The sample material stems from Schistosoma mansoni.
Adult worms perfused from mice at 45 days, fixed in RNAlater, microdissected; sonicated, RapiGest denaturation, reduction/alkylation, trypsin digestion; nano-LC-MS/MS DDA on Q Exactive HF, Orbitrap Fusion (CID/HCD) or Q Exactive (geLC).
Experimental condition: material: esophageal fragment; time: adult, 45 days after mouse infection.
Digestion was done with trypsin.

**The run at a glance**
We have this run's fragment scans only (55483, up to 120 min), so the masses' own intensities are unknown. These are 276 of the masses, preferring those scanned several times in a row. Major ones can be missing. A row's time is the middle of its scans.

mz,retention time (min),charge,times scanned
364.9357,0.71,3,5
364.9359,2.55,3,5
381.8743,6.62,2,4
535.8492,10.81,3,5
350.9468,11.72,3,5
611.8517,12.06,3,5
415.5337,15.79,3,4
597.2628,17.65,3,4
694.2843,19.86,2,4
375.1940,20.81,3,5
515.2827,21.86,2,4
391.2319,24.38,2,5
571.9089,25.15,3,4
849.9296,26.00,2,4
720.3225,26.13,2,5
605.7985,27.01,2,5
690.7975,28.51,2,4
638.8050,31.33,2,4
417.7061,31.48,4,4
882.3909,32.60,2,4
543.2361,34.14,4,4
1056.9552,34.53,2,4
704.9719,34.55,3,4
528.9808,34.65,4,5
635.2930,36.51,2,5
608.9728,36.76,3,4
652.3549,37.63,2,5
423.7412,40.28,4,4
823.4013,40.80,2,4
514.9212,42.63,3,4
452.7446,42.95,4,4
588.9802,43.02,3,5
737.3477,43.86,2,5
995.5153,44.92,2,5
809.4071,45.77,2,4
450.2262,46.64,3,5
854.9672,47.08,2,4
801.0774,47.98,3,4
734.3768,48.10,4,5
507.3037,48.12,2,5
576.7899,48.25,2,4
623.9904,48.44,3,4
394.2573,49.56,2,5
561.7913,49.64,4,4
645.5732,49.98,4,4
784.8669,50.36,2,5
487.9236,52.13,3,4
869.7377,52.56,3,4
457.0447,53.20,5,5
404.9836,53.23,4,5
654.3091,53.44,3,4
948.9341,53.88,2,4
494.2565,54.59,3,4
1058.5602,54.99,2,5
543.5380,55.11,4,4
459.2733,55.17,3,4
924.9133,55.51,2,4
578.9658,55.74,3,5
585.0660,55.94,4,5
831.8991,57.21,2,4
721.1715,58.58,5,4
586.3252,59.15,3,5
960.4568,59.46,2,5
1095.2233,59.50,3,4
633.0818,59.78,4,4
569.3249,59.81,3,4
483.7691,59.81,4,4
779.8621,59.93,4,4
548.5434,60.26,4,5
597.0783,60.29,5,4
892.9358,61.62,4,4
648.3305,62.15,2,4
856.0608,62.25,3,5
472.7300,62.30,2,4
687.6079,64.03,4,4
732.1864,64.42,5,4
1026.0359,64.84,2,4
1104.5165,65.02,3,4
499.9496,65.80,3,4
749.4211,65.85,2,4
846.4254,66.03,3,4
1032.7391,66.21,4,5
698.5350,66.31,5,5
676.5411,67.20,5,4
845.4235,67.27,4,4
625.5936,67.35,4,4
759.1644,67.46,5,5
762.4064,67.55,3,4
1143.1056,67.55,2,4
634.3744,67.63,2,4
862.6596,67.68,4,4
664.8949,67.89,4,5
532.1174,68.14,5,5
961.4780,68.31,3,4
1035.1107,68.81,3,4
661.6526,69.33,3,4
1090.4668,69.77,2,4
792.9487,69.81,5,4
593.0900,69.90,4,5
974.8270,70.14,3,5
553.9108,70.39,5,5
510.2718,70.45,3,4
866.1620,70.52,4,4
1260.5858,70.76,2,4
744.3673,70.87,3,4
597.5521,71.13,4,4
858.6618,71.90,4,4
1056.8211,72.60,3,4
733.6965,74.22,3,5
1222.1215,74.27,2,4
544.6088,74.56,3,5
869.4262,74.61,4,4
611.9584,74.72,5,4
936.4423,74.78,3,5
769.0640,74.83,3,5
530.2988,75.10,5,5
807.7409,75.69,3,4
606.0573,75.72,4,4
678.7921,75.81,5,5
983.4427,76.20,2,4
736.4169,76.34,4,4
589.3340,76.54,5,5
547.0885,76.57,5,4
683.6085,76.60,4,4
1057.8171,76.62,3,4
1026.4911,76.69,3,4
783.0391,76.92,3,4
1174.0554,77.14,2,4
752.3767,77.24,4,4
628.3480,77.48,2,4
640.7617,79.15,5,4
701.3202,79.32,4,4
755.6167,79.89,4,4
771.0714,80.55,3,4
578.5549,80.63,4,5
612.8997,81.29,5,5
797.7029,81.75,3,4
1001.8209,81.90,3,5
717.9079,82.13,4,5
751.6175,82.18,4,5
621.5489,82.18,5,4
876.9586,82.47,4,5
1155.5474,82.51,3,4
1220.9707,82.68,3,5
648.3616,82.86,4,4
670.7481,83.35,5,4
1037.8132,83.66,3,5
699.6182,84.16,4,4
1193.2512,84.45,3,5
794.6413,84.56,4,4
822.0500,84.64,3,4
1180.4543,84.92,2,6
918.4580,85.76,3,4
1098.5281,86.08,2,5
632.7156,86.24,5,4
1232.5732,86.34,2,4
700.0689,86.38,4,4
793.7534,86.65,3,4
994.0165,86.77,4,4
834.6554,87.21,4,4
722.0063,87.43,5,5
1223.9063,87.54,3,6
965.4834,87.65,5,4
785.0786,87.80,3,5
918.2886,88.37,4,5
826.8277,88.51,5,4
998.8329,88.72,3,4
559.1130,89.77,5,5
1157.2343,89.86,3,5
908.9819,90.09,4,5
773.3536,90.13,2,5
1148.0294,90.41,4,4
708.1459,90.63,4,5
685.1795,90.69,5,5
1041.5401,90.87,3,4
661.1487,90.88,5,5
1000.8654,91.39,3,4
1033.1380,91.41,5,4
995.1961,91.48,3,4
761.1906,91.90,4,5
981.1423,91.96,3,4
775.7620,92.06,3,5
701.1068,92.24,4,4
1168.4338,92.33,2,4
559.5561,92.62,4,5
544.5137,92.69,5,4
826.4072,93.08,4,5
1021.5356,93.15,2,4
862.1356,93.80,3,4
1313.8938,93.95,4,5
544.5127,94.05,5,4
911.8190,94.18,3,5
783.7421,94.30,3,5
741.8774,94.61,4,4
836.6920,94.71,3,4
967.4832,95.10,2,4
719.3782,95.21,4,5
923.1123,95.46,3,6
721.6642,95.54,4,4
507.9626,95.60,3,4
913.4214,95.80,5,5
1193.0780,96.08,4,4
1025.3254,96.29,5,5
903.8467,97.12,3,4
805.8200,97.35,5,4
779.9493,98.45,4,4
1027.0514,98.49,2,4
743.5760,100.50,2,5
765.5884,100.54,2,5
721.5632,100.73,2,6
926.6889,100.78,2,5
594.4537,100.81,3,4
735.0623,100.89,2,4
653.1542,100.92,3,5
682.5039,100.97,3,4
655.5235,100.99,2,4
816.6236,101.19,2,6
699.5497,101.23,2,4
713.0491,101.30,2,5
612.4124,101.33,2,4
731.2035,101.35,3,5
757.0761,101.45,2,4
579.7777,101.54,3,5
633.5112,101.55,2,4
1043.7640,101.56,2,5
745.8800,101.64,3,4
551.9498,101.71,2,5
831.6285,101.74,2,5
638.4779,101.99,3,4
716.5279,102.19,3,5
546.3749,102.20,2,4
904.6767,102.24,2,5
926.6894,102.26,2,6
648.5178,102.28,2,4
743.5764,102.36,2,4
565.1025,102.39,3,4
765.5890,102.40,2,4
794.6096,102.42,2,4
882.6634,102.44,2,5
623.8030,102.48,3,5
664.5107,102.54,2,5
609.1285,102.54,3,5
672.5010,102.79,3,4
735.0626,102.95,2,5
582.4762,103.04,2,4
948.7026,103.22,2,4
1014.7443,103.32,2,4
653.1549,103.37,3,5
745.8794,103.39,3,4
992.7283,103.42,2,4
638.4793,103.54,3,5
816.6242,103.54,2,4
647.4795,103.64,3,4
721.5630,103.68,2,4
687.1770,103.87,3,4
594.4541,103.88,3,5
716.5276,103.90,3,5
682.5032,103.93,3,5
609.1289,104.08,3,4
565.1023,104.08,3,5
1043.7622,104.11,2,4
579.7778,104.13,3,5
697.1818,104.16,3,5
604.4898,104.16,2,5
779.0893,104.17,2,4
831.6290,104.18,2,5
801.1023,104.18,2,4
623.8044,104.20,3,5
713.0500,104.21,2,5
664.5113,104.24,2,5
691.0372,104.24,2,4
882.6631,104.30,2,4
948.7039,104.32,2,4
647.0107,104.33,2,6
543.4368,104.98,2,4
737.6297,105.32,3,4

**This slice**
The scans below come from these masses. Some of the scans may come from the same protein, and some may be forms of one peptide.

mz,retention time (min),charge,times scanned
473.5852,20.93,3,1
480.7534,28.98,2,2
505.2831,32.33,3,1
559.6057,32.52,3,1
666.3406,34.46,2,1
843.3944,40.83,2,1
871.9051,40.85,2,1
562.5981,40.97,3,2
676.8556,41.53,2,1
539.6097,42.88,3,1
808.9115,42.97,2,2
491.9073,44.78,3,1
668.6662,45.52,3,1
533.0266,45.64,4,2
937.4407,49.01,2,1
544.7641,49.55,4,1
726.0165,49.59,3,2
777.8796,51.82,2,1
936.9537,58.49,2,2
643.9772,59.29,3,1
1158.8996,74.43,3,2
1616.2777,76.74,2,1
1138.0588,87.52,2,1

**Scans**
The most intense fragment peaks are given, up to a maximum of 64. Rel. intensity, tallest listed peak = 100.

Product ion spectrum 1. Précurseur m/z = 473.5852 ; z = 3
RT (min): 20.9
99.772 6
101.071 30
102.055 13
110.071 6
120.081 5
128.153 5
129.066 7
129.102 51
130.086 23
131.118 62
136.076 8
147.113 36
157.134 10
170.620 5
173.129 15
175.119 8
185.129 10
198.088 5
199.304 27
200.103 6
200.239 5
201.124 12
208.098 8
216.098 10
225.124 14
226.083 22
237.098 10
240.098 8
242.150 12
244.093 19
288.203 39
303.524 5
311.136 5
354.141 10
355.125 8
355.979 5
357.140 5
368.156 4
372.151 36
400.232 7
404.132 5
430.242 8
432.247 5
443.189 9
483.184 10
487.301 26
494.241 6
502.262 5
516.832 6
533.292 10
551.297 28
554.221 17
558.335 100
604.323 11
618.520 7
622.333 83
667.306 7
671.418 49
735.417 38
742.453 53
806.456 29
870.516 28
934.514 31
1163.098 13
Assigned peaks:
147.113 y1 +K
551.297 y4 +TM[Oxidation]R
622.333 y5 +A
735.417 y6 +I
806.456 y7 +A
934.514 y8 +Q
242.150 b2 +LQ
129.102 y1-H2O
130.086 y1-NH3
487.301 y4-CH4SO
533.292 y4-H2O
558.335 y5-CH4SO
604.323 y5-H2O
671.418 y6-CH4SO
742.453 y7-CH4SO
870.516 y8-CH4SO
225.124 b2-NH3
667.306 b6-NH3
354.141 internal QNE-H2O
372.151 internal QNE
443.189 internal NEQA
101.071 immonium Q
102.055 immonium E
Proposed sequence: LQNEQAIATM[Oxidation]RK (prob. 99%)
From: Paramyosin (A0A3Q0KIP4)

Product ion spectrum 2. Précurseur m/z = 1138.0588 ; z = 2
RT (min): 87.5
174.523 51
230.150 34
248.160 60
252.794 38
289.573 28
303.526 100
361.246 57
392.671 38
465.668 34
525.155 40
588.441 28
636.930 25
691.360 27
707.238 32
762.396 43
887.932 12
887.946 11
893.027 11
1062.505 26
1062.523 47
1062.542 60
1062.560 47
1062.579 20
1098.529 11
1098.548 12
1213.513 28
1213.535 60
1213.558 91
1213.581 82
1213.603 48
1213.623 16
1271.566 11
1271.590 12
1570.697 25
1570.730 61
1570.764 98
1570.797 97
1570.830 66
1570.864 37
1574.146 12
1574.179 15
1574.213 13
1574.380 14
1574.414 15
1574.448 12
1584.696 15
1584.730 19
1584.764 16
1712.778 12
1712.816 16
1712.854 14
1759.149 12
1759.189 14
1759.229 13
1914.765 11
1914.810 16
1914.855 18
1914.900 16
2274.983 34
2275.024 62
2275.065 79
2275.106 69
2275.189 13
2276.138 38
Assigned peaks:
248.160 y2 +TK
361.246 y3 +L
691.360 y6 +QSD
762.396 y7 +A
1062.542 y11
1098.548 b9
1213.581 b10 +D
1584.764 b15
1712.816 b16 +Q
1914.855 b18 +SD
230.150 y2-H2O
2275.106 p
Proposed sequence: EVVDRLEEQDGATAAQSDLTK (prob. 90%)
From: Paramyosin (A0A3Q0KIP4)

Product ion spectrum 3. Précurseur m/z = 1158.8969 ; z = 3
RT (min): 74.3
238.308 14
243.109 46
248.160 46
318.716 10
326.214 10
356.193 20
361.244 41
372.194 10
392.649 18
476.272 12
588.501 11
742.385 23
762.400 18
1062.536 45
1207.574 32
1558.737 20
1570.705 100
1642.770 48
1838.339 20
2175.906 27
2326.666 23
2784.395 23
Against scan 2, the neutral mass is about 1199.57 Da heavier. Recurring here: scan 2's y2, y3, y7 and y11.
Assigned peaks:
248.160 y2 +TK
361.244 y3 +L
476.272 y4 +D
762.400 y7 +AQS
1062.536 y11
372.194 b3 +SRQ
742.385 b6 +QLE
1642.770 b14
Proposed sequence: SRQQLESELEEVVDRLEEQDGATAAQSDLTK (prob. 90%)
From: Paramyosin (A0A3Q0KIP4)

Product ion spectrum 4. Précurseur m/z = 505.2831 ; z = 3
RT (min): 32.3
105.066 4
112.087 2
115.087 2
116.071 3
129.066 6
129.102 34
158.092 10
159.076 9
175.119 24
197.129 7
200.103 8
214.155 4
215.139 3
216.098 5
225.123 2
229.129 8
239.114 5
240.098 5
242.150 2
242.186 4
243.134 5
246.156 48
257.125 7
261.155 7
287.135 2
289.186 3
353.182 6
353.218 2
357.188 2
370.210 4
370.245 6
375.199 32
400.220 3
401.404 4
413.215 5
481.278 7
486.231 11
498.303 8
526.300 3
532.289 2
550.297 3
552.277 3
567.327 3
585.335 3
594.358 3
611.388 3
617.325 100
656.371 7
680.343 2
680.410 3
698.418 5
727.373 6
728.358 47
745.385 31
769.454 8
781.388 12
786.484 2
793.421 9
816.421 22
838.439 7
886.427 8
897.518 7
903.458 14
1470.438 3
Assigned peaks:
175.119 y1 +R
246.156 y2 +A
375.199 y3 +E
617.325 y5 +LE
745.385 y6 +Q
816.421 y7 +A
903.458 y8 +S
242.186 b2 +IK
370.245 b3 +Q
498.303 b4 +Q
611.388 b5 +L
698.418 b6 +S
769.454 b7 +A
897.518 b8 +Q
158.092 y1-NH3
229.129 y2-NH3
357.188 y3-H2O
486.231 y4-H2O
727.373 y6-H2O
728.358 y6-NH3
886.427 y8-NH3
353.218 b3-NH3
481.278 b4-NH3
594.358 b5-NH3
680.410 b6-H2O
159.076 internal SA
200.103 internal AQ
214.155 internal QL-CO
215.139 internal LE-CO
225.123 internal LE-H2O
242.150 internal QL
243.134 internal LE
257.125 internal QQ
287.135 internal SAQ
370.210 internal QQL
400.220 internal QLSA
112.087 immonium R-NH3
Proposed sequence: IKQQLSAQLEEAR (prob. 95%)
From: Paramyosin (A0A3Q0KIP4)

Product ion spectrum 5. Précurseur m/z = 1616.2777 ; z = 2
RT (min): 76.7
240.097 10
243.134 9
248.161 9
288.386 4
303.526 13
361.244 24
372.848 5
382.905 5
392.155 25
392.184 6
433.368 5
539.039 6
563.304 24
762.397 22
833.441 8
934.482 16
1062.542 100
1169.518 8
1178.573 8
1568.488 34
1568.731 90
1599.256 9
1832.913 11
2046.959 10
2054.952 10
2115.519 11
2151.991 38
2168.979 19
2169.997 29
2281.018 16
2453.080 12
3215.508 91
Compared with scan 3, this peptide measures about 243.13 Da lighter. The peaks in common include that scan's y2, y3, y7 and y11.
Assigned peaks:
248.161 y2 +TK
361.244 y3 +L
563.304 y5 +SD
762.397 y7 +AQ
833.441 y8 +A
934.482 y9 +T
1062.542 y11 +GA
1832.913 y17
2169.997 b18
240.097 b2-NH3
2151.991 b18-H2O
2281.018 b20-NH3
243.134 internal LE
Proposed sequence: QQLESELEEVVDRLEEQDGATAAQSDLTK (prob. 90%)
From: Paramyosin (A0A3Q0KIP4)

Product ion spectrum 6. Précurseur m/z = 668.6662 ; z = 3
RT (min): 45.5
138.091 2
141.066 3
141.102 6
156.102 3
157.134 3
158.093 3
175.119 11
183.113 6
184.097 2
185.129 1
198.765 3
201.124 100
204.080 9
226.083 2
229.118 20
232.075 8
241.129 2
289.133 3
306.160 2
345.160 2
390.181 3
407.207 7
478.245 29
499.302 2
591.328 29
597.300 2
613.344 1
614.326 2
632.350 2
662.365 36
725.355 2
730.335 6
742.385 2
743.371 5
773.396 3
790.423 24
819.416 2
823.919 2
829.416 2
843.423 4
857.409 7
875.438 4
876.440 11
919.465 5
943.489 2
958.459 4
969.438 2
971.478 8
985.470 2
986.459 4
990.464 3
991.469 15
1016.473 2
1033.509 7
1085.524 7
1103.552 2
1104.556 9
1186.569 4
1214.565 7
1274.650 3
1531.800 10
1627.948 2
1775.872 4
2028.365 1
Assigned peaks:
175.119 y1 +R
306.160 y2 +M
407.207 y3 +T
478.245 y4 +A
591.328 y5 +I
662.365 y6 +A
790.423 y7 +Q
919.465 y8 +E
1033.509 y9 +N
1274.650 y11 +LQ
1531.800 y13 +TR
823.919 y14++ +D
1775.872 y15 +E
229.118 b2 +DL
730.335 b6
843.423 b7 +L
971.478 b8 +Q
1085.524 b9 +N
1214.565 b10 +E
158.093 y1-NH3
289.133 y2-NH3
390.181 y3-NH3
773.396 y7-NH3
1016.473 y9-NH3
201.124 a2
943.489 a8
1186.569 a10
157.134 internal AI-CO
185.129 internal AI
499.302 internal TRLQ
Proposed sequence: DLEDTRLQNEQAIATMR (prob. 99%)
From: Paramyosin (A0A3Q0KIP4)

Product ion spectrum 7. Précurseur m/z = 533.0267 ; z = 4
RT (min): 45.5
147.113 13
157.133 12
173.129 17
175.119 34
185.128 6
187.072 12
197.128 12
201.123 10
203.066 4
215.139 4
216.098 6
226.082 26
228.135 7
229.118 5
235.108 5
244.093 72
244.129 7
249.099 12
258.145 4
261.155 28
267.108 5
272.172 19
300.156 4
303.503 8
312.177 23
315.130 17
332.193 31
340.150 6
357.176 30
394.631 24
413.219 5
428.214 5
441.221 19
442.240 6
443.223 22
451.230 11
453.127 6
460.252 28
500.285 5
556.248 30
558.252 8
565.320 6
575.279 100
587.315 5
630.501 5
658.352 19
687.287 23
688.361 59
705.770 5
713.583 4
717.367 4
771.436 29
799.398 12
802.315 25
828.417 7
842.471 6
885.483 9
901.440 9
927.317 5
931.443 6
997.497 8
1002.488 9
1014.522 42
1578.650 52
Assigned peaks:
147.113 y1 +K
261.155 y2 +N
332.193 y3 +A
460.252 y4 +Q
575.279 y5 +D
688.361 y6 +L
931.443 y8 +DQ
1002.488 y9 +A
587.315 b5
658.352 b6 +A
771.436 b7 +I
885.483 b8 +N
1014.522 b9 +E
244.129 y2-NH3
442.240 y4-H2O
443.223 y4-NH3
558.252 y5-NH3
799.398 y7-NH3
228.135 b4-NH3++
997.497 b9-NH3
157.133 internal AI-CO
185.128 internal AI
187.072 internal DA
201.123 internal LD-CO
203.066 internal SD
216.098 internal QS
226.082 internal NE-H2O
229.118 internal LD
244.093 internal NE
300.156 internal DAI
315.130 internal ADQ
357.176 internal INE
428.214 internal AINE
Proposed sequence: KKQSDAINELADQLDQANK (prob. 99%)
From: Paramyosin (A0A3Q0KIP4)

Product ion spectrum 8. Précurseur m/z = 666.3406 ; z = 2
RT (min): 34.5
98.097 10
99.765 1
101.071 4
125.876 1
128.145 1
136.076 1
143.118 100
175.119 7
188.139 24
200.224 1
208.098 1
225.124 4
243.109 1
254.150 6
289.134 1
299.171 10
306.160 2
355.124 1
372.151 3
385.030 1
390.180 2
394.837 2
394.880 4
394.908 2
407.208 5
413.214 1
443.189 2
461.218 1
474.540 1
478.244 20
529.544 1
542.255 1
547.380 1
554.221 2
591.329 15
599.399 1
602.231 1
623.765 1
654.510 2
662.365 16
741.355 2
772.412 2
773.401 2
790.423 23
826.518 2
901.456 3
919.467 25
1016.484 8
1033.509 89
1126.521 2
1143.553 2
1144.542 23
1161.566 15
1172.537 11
Against scan 6, the neutral mass is about 672.31 Da lighter. The peaks in common include scan 6's y2, y3, y4, y5, y6, y7, y8 and y9. Moved by the same mass: that scan's b8 to 299.171 (b2 here), b9 to 413.214 (b3 here), b10 to 542.255 (b4 here).
Assigned peaks:
175.119 y1 +R
306.160 y2 +M
407.208 y3 +T
478.244 y4 +A
591.329 y5 +I
662.365 y6 +A
790.423 y7 +Q
919.467 y8 +E
1033.509 y9 +N
1161.566 y10 +Q
299.171 b2 +[Carbamidomethyl]-LQ
413.214 b3 +N
542.255 b4 +E
741.355 b6 +QA
289.134 y2-NH3
390.180 y3-NH3
461.218 y4-NH3
772.412 y7-H2O
773.401 y7-NH3
901.456 y8-H2O
1016.484 y9-NH3
1143.553 y10-H2O
1144.542 y10-NH3
143.118 a1
243.109 internal QN
372.151 internal QNE
443.189 internal NEQA
101.071 immonium Q
Proposed sequence: [Carbamidomethyl]-LQNEQAIATMR (prob. 85%)
From: Paramyosin (A0A3Q0KIP4)

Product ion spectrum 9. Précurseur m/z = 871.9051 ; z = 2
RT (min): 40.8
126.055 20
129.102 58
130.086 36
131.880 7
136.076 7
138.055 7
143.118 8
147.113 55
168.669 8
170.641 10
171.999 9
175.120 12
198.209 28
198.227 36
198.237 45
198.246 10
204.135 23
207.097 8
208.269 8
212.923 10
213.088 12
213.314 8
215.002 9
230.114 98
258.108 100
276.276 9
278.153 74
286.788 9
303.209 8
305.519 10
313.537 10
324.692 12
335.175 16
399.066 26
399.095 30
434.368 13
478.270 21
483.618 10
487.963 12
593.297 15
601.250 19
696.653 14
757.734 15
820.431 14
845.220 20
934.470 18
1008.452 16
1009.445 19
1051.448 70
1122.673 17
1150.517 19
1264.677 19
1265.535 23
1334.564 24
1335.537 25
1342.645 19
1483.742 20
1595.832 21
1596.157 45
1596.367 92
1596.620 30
Assigned peaks:
147.113 y1 +K
278.153 y2 +M
478.270 y4 +SI
593.297 y5 +D
820.431 y7 +QV
934.470 y8 +N
258.108 b2 +[Carbamidomethyl]-AE
601.250 b5 +LDD
1051.448 b9
1150.517 b10 +V
1265.535 b11 +D
129.102 y1-H2O
130.086 y1-NH3
1334.564 b12-H2O
1335.537 b12-NH3
230.114 a2
Proposed sequence: [Carbamidomethyl]-AELDDAHNQVDSIMK (prob. 70%)
From: Paramyosin (A0A3Q0KIP4), if the peptide is right

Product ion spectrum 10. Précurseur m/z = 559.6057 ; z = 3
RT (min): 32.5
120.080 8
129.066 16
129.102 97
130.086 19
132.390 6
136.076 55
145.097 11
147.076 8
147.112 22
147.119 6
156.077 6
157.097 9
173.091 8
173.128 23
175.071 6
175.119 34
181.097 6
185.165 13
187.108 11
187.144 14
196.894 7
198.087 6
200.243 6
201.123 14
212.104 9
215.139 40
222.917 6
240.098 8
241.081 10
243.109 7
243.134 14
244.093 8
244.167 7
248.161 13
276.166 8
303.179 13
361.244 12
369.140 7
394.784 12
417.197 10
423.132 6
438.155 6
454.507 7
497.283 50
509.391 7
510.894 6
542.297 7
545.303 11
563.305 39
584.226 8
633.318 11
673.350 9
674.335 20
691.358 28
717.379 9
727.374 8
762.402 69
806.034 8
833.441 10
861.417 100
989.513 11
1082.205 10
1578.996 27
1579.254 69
Compared with scan 2, the neutral mass is about 598.31 Da lighter. The peaks in common include that scan's y2, y3, y6 and y7.
Assigned peaks:
147.112 y1 +K
248.161 y2 +T
361.244 y3 +L
563.305 y5 +SD
691.358 y6 +Q
762.402 y7 +A
833.441 y8 +A
243.134 b2 +LE
129.102 y1-H2O
130.086 y1-NH3
545.303 y5-H2O
673.350 y6-H2O
674.335 y6-NH3
215.139 a2
244.093 internal DGA
417.197 internal SDLT
Proposed sequence: LEEQDGATAAQSDLTK (prob. 99%)
From: Paramyosin (A0A3Q0KIP4)

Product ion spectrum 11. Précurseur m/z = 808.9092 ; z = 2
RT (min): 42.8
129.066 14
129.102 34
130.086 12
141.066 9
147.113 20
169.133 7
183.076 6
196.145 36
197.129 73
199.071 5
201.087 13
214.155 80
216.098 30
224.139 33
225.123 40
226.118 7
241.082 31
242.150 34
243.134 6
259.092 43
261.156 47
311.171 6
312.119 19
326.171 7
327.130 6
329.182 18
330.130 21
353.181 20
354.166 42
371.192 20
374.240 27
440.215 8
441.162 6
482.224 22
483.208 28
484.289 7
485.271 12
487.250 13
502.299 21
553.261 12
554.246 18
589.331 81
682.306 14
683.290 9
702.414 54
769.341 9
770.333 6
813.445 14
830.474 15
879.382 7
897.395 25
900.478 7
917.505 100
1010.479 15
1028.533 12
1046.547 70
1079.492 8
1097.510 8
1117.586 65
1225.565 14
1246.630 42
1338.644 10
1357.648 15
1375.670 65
Assigned peaks:
147.113 y1 +K
261.156 y2 +N
374.240 y3 +L
502.299 y4 +Q
589.331 y5 +S
702.414 y6 +L
830.474 y7 +Q
917.505 y8 +S
1046.547 y9 +E
1117.586 y10 +A
1246.630 y11 +E
1375.670 y12 +E
242.150 b2 +QL
371.192 b3 +E
129.102 y1-H2O
130.086 y1-NH3
484.289 y4-H2O
485.271 y4-NH3
813.445 y7-NH3
900.478 y8-NH3
1028.533 y9-H2O
1357.648 y12-H2O
224.139 b2-H2O
225.123 b2-NH3
353.181 b3-H2O
354.166 b3-NH3
482.224 b4-H2O
483.208 b4-NH3
553.261 b5-H2O
554.246 b5-NH3
682.306 b6-H2O
683.290 b6-NH3
769.341 b7-H2O
897.395 b8-H2O
1010.479 b9-H2O
1097.510 b10-H2O
1225.565 b11-H2O
1338.644 b12-H2O
214.155 a2
183.076 internal EA-H2O
201.087 internal EA
216.098 internal SQ
241.082 internal EE-H2O
243.134 internal LE
259.092 internal EE
311.171 internal SQL-H2O
312.119 internal EEA-H2O
329.182 internal SQL
330.130 internal EEA
Proposed sequence: QLEEAESQLSQLNK (prob. 99%)
From: Paramyosin (A0A3Q0KIP4)

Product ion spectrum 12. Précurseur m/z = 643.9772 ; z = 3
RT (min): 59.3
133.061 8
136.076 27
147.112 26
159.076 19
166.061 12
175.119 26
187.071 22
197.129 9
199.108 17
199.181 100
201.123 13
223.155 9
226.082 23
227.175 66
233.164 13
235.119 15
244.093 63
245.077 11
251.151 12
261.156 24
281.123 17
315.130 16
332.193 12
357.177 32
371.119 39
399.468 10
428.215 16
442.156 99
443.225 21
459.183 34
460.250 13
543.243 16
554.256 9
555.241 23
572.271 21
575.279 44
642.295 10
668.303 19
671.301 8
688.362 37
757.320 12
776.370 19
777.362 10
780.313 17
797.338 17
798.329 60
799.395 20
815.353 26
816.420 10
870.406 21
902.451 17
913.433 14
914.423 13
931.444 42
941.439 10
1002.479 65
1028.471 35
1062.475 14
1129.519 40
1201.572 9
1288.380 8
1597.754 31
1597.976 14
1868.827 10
Assigned peaks:
147.112 y1 +K
261.156 y2 +N
332.193 y3 +A
460.250 y4 +Q
575.279 y5 +D
688.362 y6 +L
816.420 y7 +Q
931.444 y8 +D
1002.479 y9 +A
459.183 b4
572.271 b5 +I
815.353 b7 +NE
443.225 y4-NH3
799.395 y7-NH3
913.433 y8-H2O
914.423 y8-NH3
371.119 b3-NH3
442.156 b4-NH3
554.256 b5-H2O
555.241 b5-NH3
668.303 b6-H2O
797.338 b7-H2O
798.329 b7-NH3
159.076 internal DA-CO
187.071 internal DA
226.082 internal NE-H2O
244.093 internal NE
315.130 internal ADQ
357.177 internal INE
428.215 internal AINE
Proposed sequence: [Carbamidomethyl]-QSDAINELADQLDQANK (prob. 30%); alternatively QSD[Carbamidomethyl]AINELADQLDQANK (prob. 10%)
The site of the modification is ambiguous.
From: Paramyosin (A0A3Q0KIP4), if the peptide is right

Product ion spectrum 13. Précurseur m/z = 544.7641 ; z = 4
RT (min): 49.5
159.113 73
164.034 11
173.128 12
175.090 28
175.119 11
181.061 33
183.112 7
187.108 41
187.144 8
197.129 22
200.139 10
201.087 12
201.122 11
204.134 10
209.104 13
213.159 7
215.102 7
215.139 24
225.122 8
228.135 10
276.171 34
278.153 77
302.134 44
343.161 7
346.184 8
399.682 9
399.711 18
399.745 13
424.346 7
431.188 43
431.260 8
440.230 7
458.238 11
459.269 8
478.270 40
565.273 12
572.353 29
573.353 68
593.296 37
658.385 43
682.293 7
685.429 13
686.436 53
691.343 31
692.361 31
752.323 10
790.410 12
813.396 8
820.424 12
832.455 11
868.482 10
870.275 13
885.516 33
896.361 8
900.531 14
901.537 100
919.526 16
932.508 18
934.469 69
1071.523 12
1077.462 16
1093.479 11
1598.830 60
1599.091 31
Assigned peaks:
278.153 y2 +MK
478.270 y4 +SI
593.296 y5 +D
692.361 y6 +V
820.424 y7 +Q
934.469 y8 +N
1071.523 y9 +H
691.343 b6
302.134 internal VDS
343.161 internal QVD
Proposed sequence: SQFKAELDDAHNQVDSIMK (prob. 90%)
From: Paramyosin (A0A3Q0KIP4)

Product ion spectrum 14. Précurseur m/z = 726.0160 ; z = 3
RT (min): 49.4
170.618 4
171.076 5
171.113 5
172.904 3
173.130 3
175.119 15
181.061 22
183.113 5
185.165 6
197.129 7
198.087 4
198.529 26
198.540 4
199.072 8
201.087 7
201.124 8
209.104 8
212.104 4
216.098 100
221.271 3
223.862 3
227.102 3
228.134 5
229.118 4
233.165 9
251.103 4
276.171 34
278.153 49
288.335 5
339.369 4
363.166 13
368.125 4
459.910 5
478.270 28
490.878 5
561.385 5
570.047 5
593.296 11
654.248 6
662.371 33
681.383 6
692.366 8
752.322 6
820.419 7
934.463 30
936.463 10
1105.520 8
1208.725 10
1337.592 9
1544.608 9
Same neutral mass as scan 13, in a different charge state and at about the same time. Shared peaks include scan 13's y2, y4, y5, y6, y7 and y8.
Assigned peaks:
278.153 y2 +MK
478.270 y4 +SI
593.296 y5 +D
692.366 y6 +V
820.419 y7 +Q
934.463 y8 +N
216.098 b2 +SQ
363.166 b3 +F
1105.520 b10
198.087 b2-H2O
199.072 b2-NH3
173.130 internal SI-CO
183.113 internal SI-H2O
201.087 internal AE
201.124 internal SI
209.104 internal AH
228.134 internal QV
229.118 internal LD
276.171 internal FK
Proposed sequence: SQFKAELDDAHNQVDSIMK (prob. 99%)
From: Paramyosin (A0A3Q0KIP4)

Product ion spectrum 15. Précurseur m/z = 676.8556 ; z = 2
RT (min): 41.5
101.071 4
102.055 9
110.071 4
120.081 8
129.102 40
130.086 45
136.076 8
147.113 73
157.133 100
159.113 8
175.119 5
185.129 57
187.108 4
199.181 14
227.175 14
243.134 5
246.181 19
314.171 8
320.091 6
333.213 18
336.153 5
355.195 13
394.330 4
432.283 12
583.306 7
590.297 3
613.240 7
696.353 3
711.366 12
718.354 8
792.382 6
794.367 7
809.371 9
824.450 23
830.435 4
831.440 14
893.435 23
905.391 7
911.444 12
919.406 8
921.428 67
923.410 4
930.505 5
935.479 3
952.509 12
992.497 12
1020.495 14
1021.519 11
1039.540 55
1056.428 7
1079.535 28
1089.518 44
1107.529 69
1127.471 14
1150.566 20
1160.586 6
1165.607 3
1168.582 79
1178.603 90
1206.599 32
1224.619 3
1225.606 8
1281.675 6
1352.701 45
Assigned peaks:
147.113 y1 +K
246.181 y2 +V
333.213 y3 +S
432.283 y4 +V
583.306 y5 +E[Cation:Na]
711.366 y6 +Q
824.450 y7 +L
952.509 y8 +Q
1039.540 y9 +S
1168.582 y10 +E
1281.675 y11 +L
185.129 b2 +AL
314.171 b3 +E
921.428 b8
1020.495 b9 +V
1107.529 b10 +S
1206.599 b11 +V
129.102 y1-H2O
130.086 y1-NH3
935.479 y8-NH3
1150.566 y10-H2O
1089.518 b10-H2O
157.133 a2
893.435 a8
992.497 a9
1079.535 a10
1178.603 a11
1352.701 p
159.113 internal VS-CO
187.108 internal VS
243.134 internal LE
101.071 immonium Q
102.055 immonium E
Proposed sequence: ALESQLQEVSVK plus a sodium ion in place of a proton (+21.982 Da), site not determined (prob. 90%)
From: Paramyosin (A0A3Q0KIP4)

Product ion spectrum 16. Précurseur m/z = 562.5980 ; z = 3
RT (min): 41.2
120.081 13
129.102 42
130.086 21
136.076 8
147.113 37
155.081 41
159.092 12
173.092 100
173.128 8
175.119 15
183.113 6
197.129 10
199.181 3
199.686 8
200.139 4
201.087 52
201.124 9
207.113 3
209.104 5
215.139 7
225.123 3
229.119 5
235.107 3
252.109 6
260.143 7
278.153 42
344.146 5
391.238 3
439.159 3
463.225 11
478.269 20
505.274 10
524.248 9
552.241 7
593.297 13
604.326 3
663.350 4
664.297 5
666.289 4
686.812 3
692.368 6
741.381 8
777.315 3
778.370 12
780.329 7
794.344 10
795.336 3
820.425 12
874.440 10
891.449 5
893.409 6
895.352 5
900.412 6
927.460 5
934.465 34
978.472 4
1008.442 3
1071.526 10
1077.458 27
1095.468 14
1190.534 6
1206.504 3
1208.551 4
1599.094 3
Against scan 14, the neutral mass is about 490.25 Da lighter. Shared peaks include that scan's y2, y4, y5, y6, y7 and y8.
Assigned peaks:
147.113 y1 +K
278.153 y2 +M
391.238 y3 +I
478.269 y4 +S
593.297 y5 +D
692.368 y6 +V
820.425 y7 +Q
934.465 y8 +N
1071.526 y9 +H
686.812 y12++ +DDA
201.087 b2 +AE
129.102 y1-H2O
130.086 y1-NH3
260.143 y2-H2O
173.092 a2
173.128 internal SI-CO
183.113 internal SI-H2O
201.124 internal SI
209.104 internal AH
229.119 internal LD
252.109 internal HN
344.146 internal LDD
439.159 internal DDAH
Proposed sequence: AELDDAHNQVDSIMK (prob. 99%)
From: Paramyosin (A0A3Q0KIP4)

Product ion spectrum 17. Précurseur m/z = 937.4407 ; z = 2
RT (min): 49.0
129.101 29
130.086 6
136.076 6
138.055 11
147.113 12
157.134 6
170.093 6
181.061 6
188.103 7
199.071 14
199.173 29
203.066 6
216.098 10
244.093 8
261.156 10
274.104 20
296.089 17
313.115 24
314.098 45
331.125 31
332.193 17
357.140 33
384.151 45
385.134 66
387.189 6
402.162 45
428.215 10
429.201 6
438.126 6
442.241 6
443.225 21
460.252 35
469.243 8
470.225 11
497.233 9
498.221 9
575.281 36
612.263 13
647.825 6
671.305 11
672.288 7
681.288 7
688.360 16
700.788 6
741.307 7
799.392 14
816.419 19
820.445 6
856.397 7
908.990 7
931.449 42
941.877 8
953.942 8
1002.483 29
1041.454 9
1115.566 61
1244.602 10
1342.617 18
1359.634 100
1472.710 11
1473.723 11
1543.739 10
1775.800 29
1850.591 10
Relative to scan 7, the neutral mass is about 255.21 Da lighter. Shared peaks include that scan's y1, y2, y3, y4, y5, y6, y8 and y9.
Assigned peaks:
147.113 y1 +K
261.156 y2 +N
332.193 y3 +A
460.252 y4 +Q
575.281 y5 +D
688.360 y6 +L
816.419 y7 +Q
931.449 y8 +D
1002.483 y9 +A
1115.566 y10 +L
1244.602 y11 +E
1359.634 y12 +N[Deamidated]
1472.710 y13 +I
216.098 b2 +QS
331.125 b3 +D
402.162 b4 +A
129.101 y1-H2O
130.086 y1-NH3
442.241 y4-H2O
443.225 y4-NH3
799.392 y7-NH3
1342.617 y12-NH3
199.071 b2-NH3
313.115 b3-H2O
314.098 b3-NH3
384.151 b4-H2O
385.134 b4-NH3
497.233 b5-H2O
498.221 b5-NH3
612.263 b6-H2O
741.307 b7-H2O
188.103 a2
203.066 internal SD
244.093 internal DQ
274.104 internal SDA
387.189 internal SDAI
428.215 internal LADQ
429.201 internal AIN[Deamidated]E
1473.723 y13 M+1
Proposed sequence: QSDAIN[Deamidated]ELADQLDQANK (prob. 98%)
From: Paramyosin (A0A3Q0KIP4)

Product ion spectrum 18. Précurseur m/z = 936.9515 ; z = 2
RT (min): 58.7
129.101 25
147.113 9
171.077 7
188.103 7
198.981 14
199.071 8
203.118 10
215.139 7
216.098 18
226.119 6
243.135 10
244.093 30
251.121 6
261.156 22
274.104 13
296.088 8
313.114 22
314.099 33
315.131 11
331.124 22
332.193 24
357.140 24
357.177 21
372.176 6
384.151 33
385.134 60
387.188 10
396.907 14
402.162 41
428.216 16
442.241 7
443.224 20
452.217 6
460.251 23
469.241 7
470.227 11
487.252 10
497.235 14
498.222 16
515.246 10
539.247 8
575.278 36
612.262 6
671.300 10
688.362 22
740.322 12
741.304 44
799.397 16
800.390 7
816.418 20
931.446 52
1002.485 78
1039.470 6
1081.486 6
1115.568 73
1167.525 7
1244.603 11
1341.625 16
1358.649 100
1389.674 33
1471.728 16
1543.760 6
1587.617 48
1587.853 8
Compared with scan 17, this peptide measures about 0.98 Da lighter. Recurring here: that scan's y4, y5, y6, y7, y8, y9, y10 and y11. Shifted by that mass: scan 17's y12 to 1358.649, y13 to 1471.728.
Assigned peaks:
147.113 y1 +K
261.156 y2 +N
332.193 y3 +A
460.251 y4 +Q
575.278 y5 +D
688.362 y6 +L
816.418 y7 +Q
931.446 y8 +D
1002.485 y9 +A
1115.568 y10 +L
1244.603 y11 +E
1358.649 y12 +N
1471.728 y13 +I
216.098 b2 +QS
331.124 b3 +D
402.162 b4 +A
515.246 b5 +I
129.101 y1-H2O
442.241 y4-H2O
443.224 y4-NH3
799.397 y7-NH3
1341.625 y12-NH3
199.071 b2-NH3
313.114 b3-H2O
314.099 b3-NH3
384.151 b4-H2O
385.134 b4-NH3
497.235 b5-H2O
498.222 b5-NH3
612.262 b6-NH3
740.322 b7-H2O
741.304 b7-NH3
1039.470 b10-H2O
1167.525 b11-H2O
188.103 a2
487.252 a5
215.139 internal EL-CO
243.135 internal EL
244.093 internal NE
274.104 internal SDA
315.131 internal ADQ
357.177 internal INE
387.188 internal SDAI
428.216 internal AINE
Proposed sequence: QSDAINELADQLDQANK (prob. 99%)
From: Paramyosin (A0A3Q0KIP4)

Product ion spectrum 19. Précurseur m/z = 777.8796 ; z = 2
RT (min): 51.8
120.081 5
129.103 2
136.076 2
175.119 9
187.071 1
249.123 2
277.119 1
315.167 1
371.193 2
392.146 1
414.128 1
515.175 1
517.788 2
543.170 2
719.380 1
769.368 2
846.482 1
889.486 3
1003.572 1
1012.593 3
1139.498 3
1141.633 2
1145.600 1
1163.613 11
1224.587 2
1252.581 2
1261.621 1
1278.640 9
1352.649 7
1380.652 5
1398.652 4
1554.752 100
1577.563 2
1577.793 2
Assigned peaks:
175.119 y1 +R
1012.593 y9
1163.613 y10 +E[Cation:Na]
1278.640 y11 +D
277.119 b2 +FE
392.146 b3 +D
543.170 b4 +E[Cation:Na]
1139.498 b10
1252.581 b11 +L
1380.652 b12 +Q
1145.600 y10-H2O
1261.621 y11-NH3
249.123 a2
515.175 a4
1224.587 a11
1352.649 a12
769.368 p-NH3++
1554.752 p
120.081 immonium F
Proposed sequence: FEDEQGLVAQLQR plus a sodium ion in place of a proton (+21.982 Da), site not determined (prob. 90%)
From: Paramyosin (A0A3Q0KIP4)

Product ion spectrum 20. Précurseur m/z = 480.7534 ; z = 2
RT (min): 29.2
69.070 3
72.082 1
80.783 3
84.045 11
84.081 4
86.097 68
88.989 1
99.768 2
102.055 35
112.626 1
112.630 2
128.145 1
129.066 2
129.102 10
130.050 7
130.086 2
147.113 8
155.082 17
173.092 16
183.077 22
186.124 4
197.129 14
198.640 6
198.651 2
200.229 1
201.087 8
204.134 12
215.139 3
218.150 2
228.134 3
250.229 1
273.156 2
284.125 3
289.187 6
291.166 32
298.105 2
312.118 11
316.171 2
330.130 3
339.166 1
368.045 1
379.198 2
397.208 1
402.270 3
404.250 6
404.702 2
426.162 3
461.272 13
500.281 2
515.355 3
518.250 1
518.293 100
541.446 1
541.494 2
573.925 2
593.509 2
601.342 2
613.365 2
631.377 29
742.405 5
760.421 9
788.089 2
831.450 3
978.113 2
Assigned peaks:
147.113 y1 +K
204.134 y2 +G
291.166 y3 +S
404.250 y4 +L
461.272 y5 +G
518.293 y6 +G
631.377 y7 +I
760.421 y8 +E
831.450 y9 +A
201.087 b2 +EA
330.130 b3 +E
129.102 y1-H2O
130.086 y1-NH3
186.124 y2-H2O
273.156 y3-H2O
500.281 y6-H2O
613.365 y7-H2O
742.405 y8-H2O
183.077 b2-H2O
312.118 b3-H2O
102.055 a1
173.092 a2
228.134 internal IGG
84.045 immonium E-H2O
84.081 immonium K-NH3
86.097 immonium L/I
Proposed sequence: EAEIGGLSGK (prob. 99%)
From: Paramyosin (A0A3Q0KIP4)

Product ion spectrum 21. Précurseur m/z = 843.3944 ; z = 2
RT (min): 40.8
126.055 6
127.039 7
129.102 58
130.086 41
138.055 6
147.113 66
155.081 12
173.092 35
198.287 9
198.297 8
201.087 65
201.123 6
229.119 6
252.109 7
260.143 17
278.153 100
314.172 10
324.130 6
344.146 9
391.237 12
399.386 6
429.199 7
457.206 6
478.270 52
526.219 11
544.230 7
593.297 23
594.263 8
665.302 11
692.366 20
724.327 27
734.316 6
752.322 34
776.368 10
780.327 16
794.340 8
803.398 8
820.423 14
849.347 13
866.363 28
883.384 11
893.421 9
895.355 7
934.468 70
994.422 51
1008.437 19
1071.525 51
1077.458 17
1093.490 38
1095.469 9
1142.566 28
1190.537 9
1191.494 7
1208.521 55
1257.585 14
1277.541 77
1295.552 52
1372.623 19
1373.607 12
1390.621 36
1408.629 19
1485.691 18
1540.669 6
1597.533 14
The same neutral mass as scan 16, at another charge and at about the same time. Recurring here: scan 16's y2, y3, y4, y5, y6, y7, y8 and y9.
Assigned peaks:
147.113 y1 +K
278.153 y2 +M
391.237 y3 +I
478.270 y4 +S
593.297 y5 +D
692.366 y6 +V
820.423 y7 +Q
934.468 y8 +N
1071.525 y9 +H
1142.566 y10 +A
1257.585 y11 +D
1372.623 y12 +D
1485.691 y13 +L
201.087 b2 +AE
314.172 b3 +L
429.199 b4 +D
544.230 b5 +D
752.322 b7 +AH
866.363 b8 +N
994.422 b9 +Q
1093.490 b10 +V
1208.521 b11 +D
1295.552 b12 +S
1408.629 b13 +I
129.102 y1-H2O
130.086 y1-NH3
260.143 y2-H2O
803.398 y7-NH3
526.219 b5-H2O
734.316 b7-H2O
1191.494 b11-NH3
1277.541 b12-H2O
1390.621 b13-H2O
173.092 a2
724.327 a7
201.123 internal SI
229.119 internal LD
252.109 internal HN
324.130 internal DAH
344.146 internal LDD
457.206 internal NQVD
Proposed sequence: AELDDAHNQVDSIMK (prob. 99%)
From: Paramyosin (A0A3Q0KIP4)

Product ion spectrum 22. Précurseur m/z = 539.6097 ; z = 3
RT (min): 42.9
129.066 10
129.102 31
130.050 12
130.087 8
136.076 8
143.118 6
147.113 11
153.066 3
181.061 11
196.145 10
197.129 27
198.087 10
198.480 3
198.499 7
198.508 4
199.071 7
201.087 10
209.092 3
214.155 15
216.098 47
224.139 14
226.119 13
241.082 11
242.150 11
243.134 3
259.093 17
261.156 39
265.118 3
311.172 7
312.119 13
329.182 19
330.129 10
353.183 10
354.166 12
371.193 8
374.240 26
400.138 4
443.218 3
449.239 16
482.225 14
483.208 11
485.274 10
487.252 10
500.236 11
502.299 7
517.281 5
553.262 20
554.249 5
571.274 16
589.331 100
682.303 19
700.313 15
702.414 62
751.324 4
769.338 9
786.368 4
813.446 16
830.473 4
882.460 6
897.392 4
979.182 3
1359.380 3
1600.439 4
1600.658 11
The same neutral mass as scan 11, in a different charge state and at about the same time. Shared peaks include that scan's b3, y1, y2, y3, y4, y5, y6 and y7.
Assigned peaks:
147.113 y1 +K
261.156 y2 +N
374.240 y3 +L
502.299 y4 +Q
589.331 y5 +S
702.414 y6 +L
830.473 y7 +Q
242.150 b2 +QL
371.193 b3 +E
500.236 b4 +E
571.274 b5 +A
700.313 b6 +E
129.102 y1-H2O
130.087 y1-NH3
485.274 y4-NH3
813.446 y7-NH3
224.139 b2-H2O
353.183 b3-H2O
354.166 b3-NH3
482.225 b4-H2O
483.208 b4-NH3
553.262 b5-H2O
554.249 b5-NH3
682.303 b6-H2O
769.338 b7-H2O
897.392 b8-H2O
214.155 a2
198.087 internal SQ-H2O
201.087 internal EA
216.098 internal SQ
241.082 internal EE-H2O
243.134 internal LE
259.093 internal EE
311.172 internal SQL-H2O
312.119 internal EEA-H2O
329.182 internal SQL
330.129 internal EEA
Proposed sequence: QLEEAESQLSQLNK (prob. 99%)
From: Paramyosin (A0A3Q0KIP4)

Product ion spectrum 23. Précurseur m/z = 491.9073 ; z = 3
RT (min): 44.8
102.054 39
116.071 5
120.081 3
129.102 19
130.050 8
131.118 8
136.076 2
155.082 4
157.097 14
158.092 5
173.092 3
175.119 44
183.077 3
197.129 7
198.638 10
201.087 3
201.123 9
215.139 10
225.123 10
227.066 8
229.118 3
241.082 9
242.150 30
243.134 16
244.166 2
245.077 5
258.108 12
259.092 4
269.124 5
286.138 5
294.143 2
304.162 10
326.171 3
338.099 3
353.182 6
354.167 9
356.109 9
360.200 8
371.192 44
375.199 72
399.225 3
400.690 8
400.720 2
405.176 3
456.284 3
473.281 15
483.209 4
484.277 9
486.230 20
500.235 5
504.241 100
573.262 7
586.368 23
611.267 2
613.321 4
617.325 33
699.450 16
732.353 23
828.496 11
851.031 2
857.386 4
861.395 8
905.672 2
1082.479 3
Assigned peaks:
175.119 y1 +R
304.162 y2 +E
375.199 y3 +A
504.241 y4 +E
617.325 y5 +L
732.353 y6 +D
861.395 y7 +E
242.150 b2 +IQ
371.192 b3 +E
484.277 b4 +L
613.321 b5 +E
857.386 b7 +ED
158.092 y1-NH3
225.123 b2-NH3
353.182 b3-H2O
354.167 b3-NH3
1082.479 b9-NH3
456.284 a4
486.230 p-NH3+++
173.092 internal EA-CO
183.077 internal EA-H2O
201.087 internal EA
201.123 internal DL-CO
215.139 internal EL-CO
227.066 internal ED-H2O
229.118 internal DL
241.082 internal EE-H2O
243.134 internal EL
245.077 internal ED
258.108 internal QE
259.092 internal EE
500.235 internal QELE
102.054 immonium E
Proposed sequence: IQELEEDLEAER (prob. 99%)
From: Paramyosin (A0A3Q0KIP4)
Another precursor seems to contribute: GVEIILANR, charge 2, m/z 492.80; its peaks: b2 157.097, b3 286.138, y3 360.200, b4 399.225, y4 473.281, y5 586.368, y6 699.450, y7 828.496

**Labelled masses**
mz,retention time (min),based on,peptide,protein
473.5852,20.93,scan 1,LQNEQAIATM[Oxidation]RK,Paramyosin (A0A3Q0KIP4)
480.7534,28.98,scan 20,EAEIGGLSGK,Paramyosin (A0A3Q0KIP4)
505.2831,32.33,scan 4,IKQQLSAQLEEAR,Paramyosin (A0A3Q0KIP4)
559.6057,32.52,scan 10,LEEQDGATAAQSDLTK,Paramyosin (A0A3Q0KIP4)
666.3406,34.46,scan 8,[Carbamidomethyl]-LQNEQAIATMR,Paramyosin (A0A3Q0KIP4)
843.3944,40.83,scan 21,AELDDAHNQVDSIMK,Paramyosin (A0A3Q0KIP4)
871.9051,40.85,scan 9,[Carbamidomethyl]-AELDDAHNQVDSIMK (uncertain),"Paramyosin (A0A3Q0KIP4), if the peptide is right"
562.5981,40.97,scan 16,AELDDAHNQVDSIMK,Paramyosin (A0A3Q0KIP4)
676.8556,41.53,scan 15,ALESQLQEVSVK + a sodium ion in place of a proton (+21.982 Da) (site open),Paramyosin (A0A3Q0KIP4)
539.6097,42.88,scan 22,QLEEAESQLSQLNK,Paramyosin (A0A3Q0KIP4)
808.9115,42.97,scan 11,QLEEAESQLSQLNK,Paramyosin (A0A3Q0KIP4)
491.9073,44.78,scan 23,IQELEEDLEAER,Paramyosin (A0A3Q0KIP4)
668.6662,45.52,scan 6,DLEDTRLQNEQAIATMR,Paramyosin (A0A3Q0KIP4)
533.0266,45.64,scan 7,KKQSDAINELADQLDQANK,Paramyosin (A0A3Q0KIP4)
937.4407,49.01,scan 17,QSDAIN[Deamidated]ELADQLDQANK,Paramyosin (A0A3Q0KIP4)
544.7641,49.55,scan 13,SQFKAELDDAHNQVDSIMK,Paramyosin (A0A3Q0KIP4)
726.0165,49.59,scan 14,SQFKAELDDAHNQVDSIMK,Paramyosin (A0A3Q0KIP4)
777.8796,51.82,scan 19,"FEDEQGLVAQLQR plus a sodium ion in place of a proton (+21.982 Da), site not determined",Paramyosin (A0A3Q0KIP4)
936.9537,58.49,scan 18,QSDAINELADQLDQANK,Paramyosin (A0A3Q0KIP4)
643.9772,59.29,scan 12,[Carbamidomethyl]-QSDAINELADQLDQANK (only a guess),"Paramyosin (A0A3Q0KIP4), if the peptide is right"
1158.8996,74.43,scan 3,SRQQLESELEEVVDRLEEQDGATAAQSDLTK,Paramyosin (A0A3Q0KIP4)
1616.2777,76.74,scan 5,QQLESELEEVVDRLEEQDGATAAQSDLTK,Paramyosin (A0A3Q0KIP4)
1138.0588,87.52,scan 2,EVVDRLEEQDGATAAQSDLTK,Paramyosin (A0A3Q0KIP4)

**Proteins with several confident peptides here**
- Scans 1, 2, 3, 4, 5, 6, 7, 8, 10, 11, 13, 14, 15, 16, 17, 18, 19, 20, 21, 22 and 23: 17 peptides of Paramyosin (A0A3Q0KIP4). These scans cover residues 1070-1092, 1101-1112, 1121-1151, 1163-1198, 1208-1226, 1237-1248 and 1276-1302 of its 1946 residues. Scans 9 and 12 may belong here too.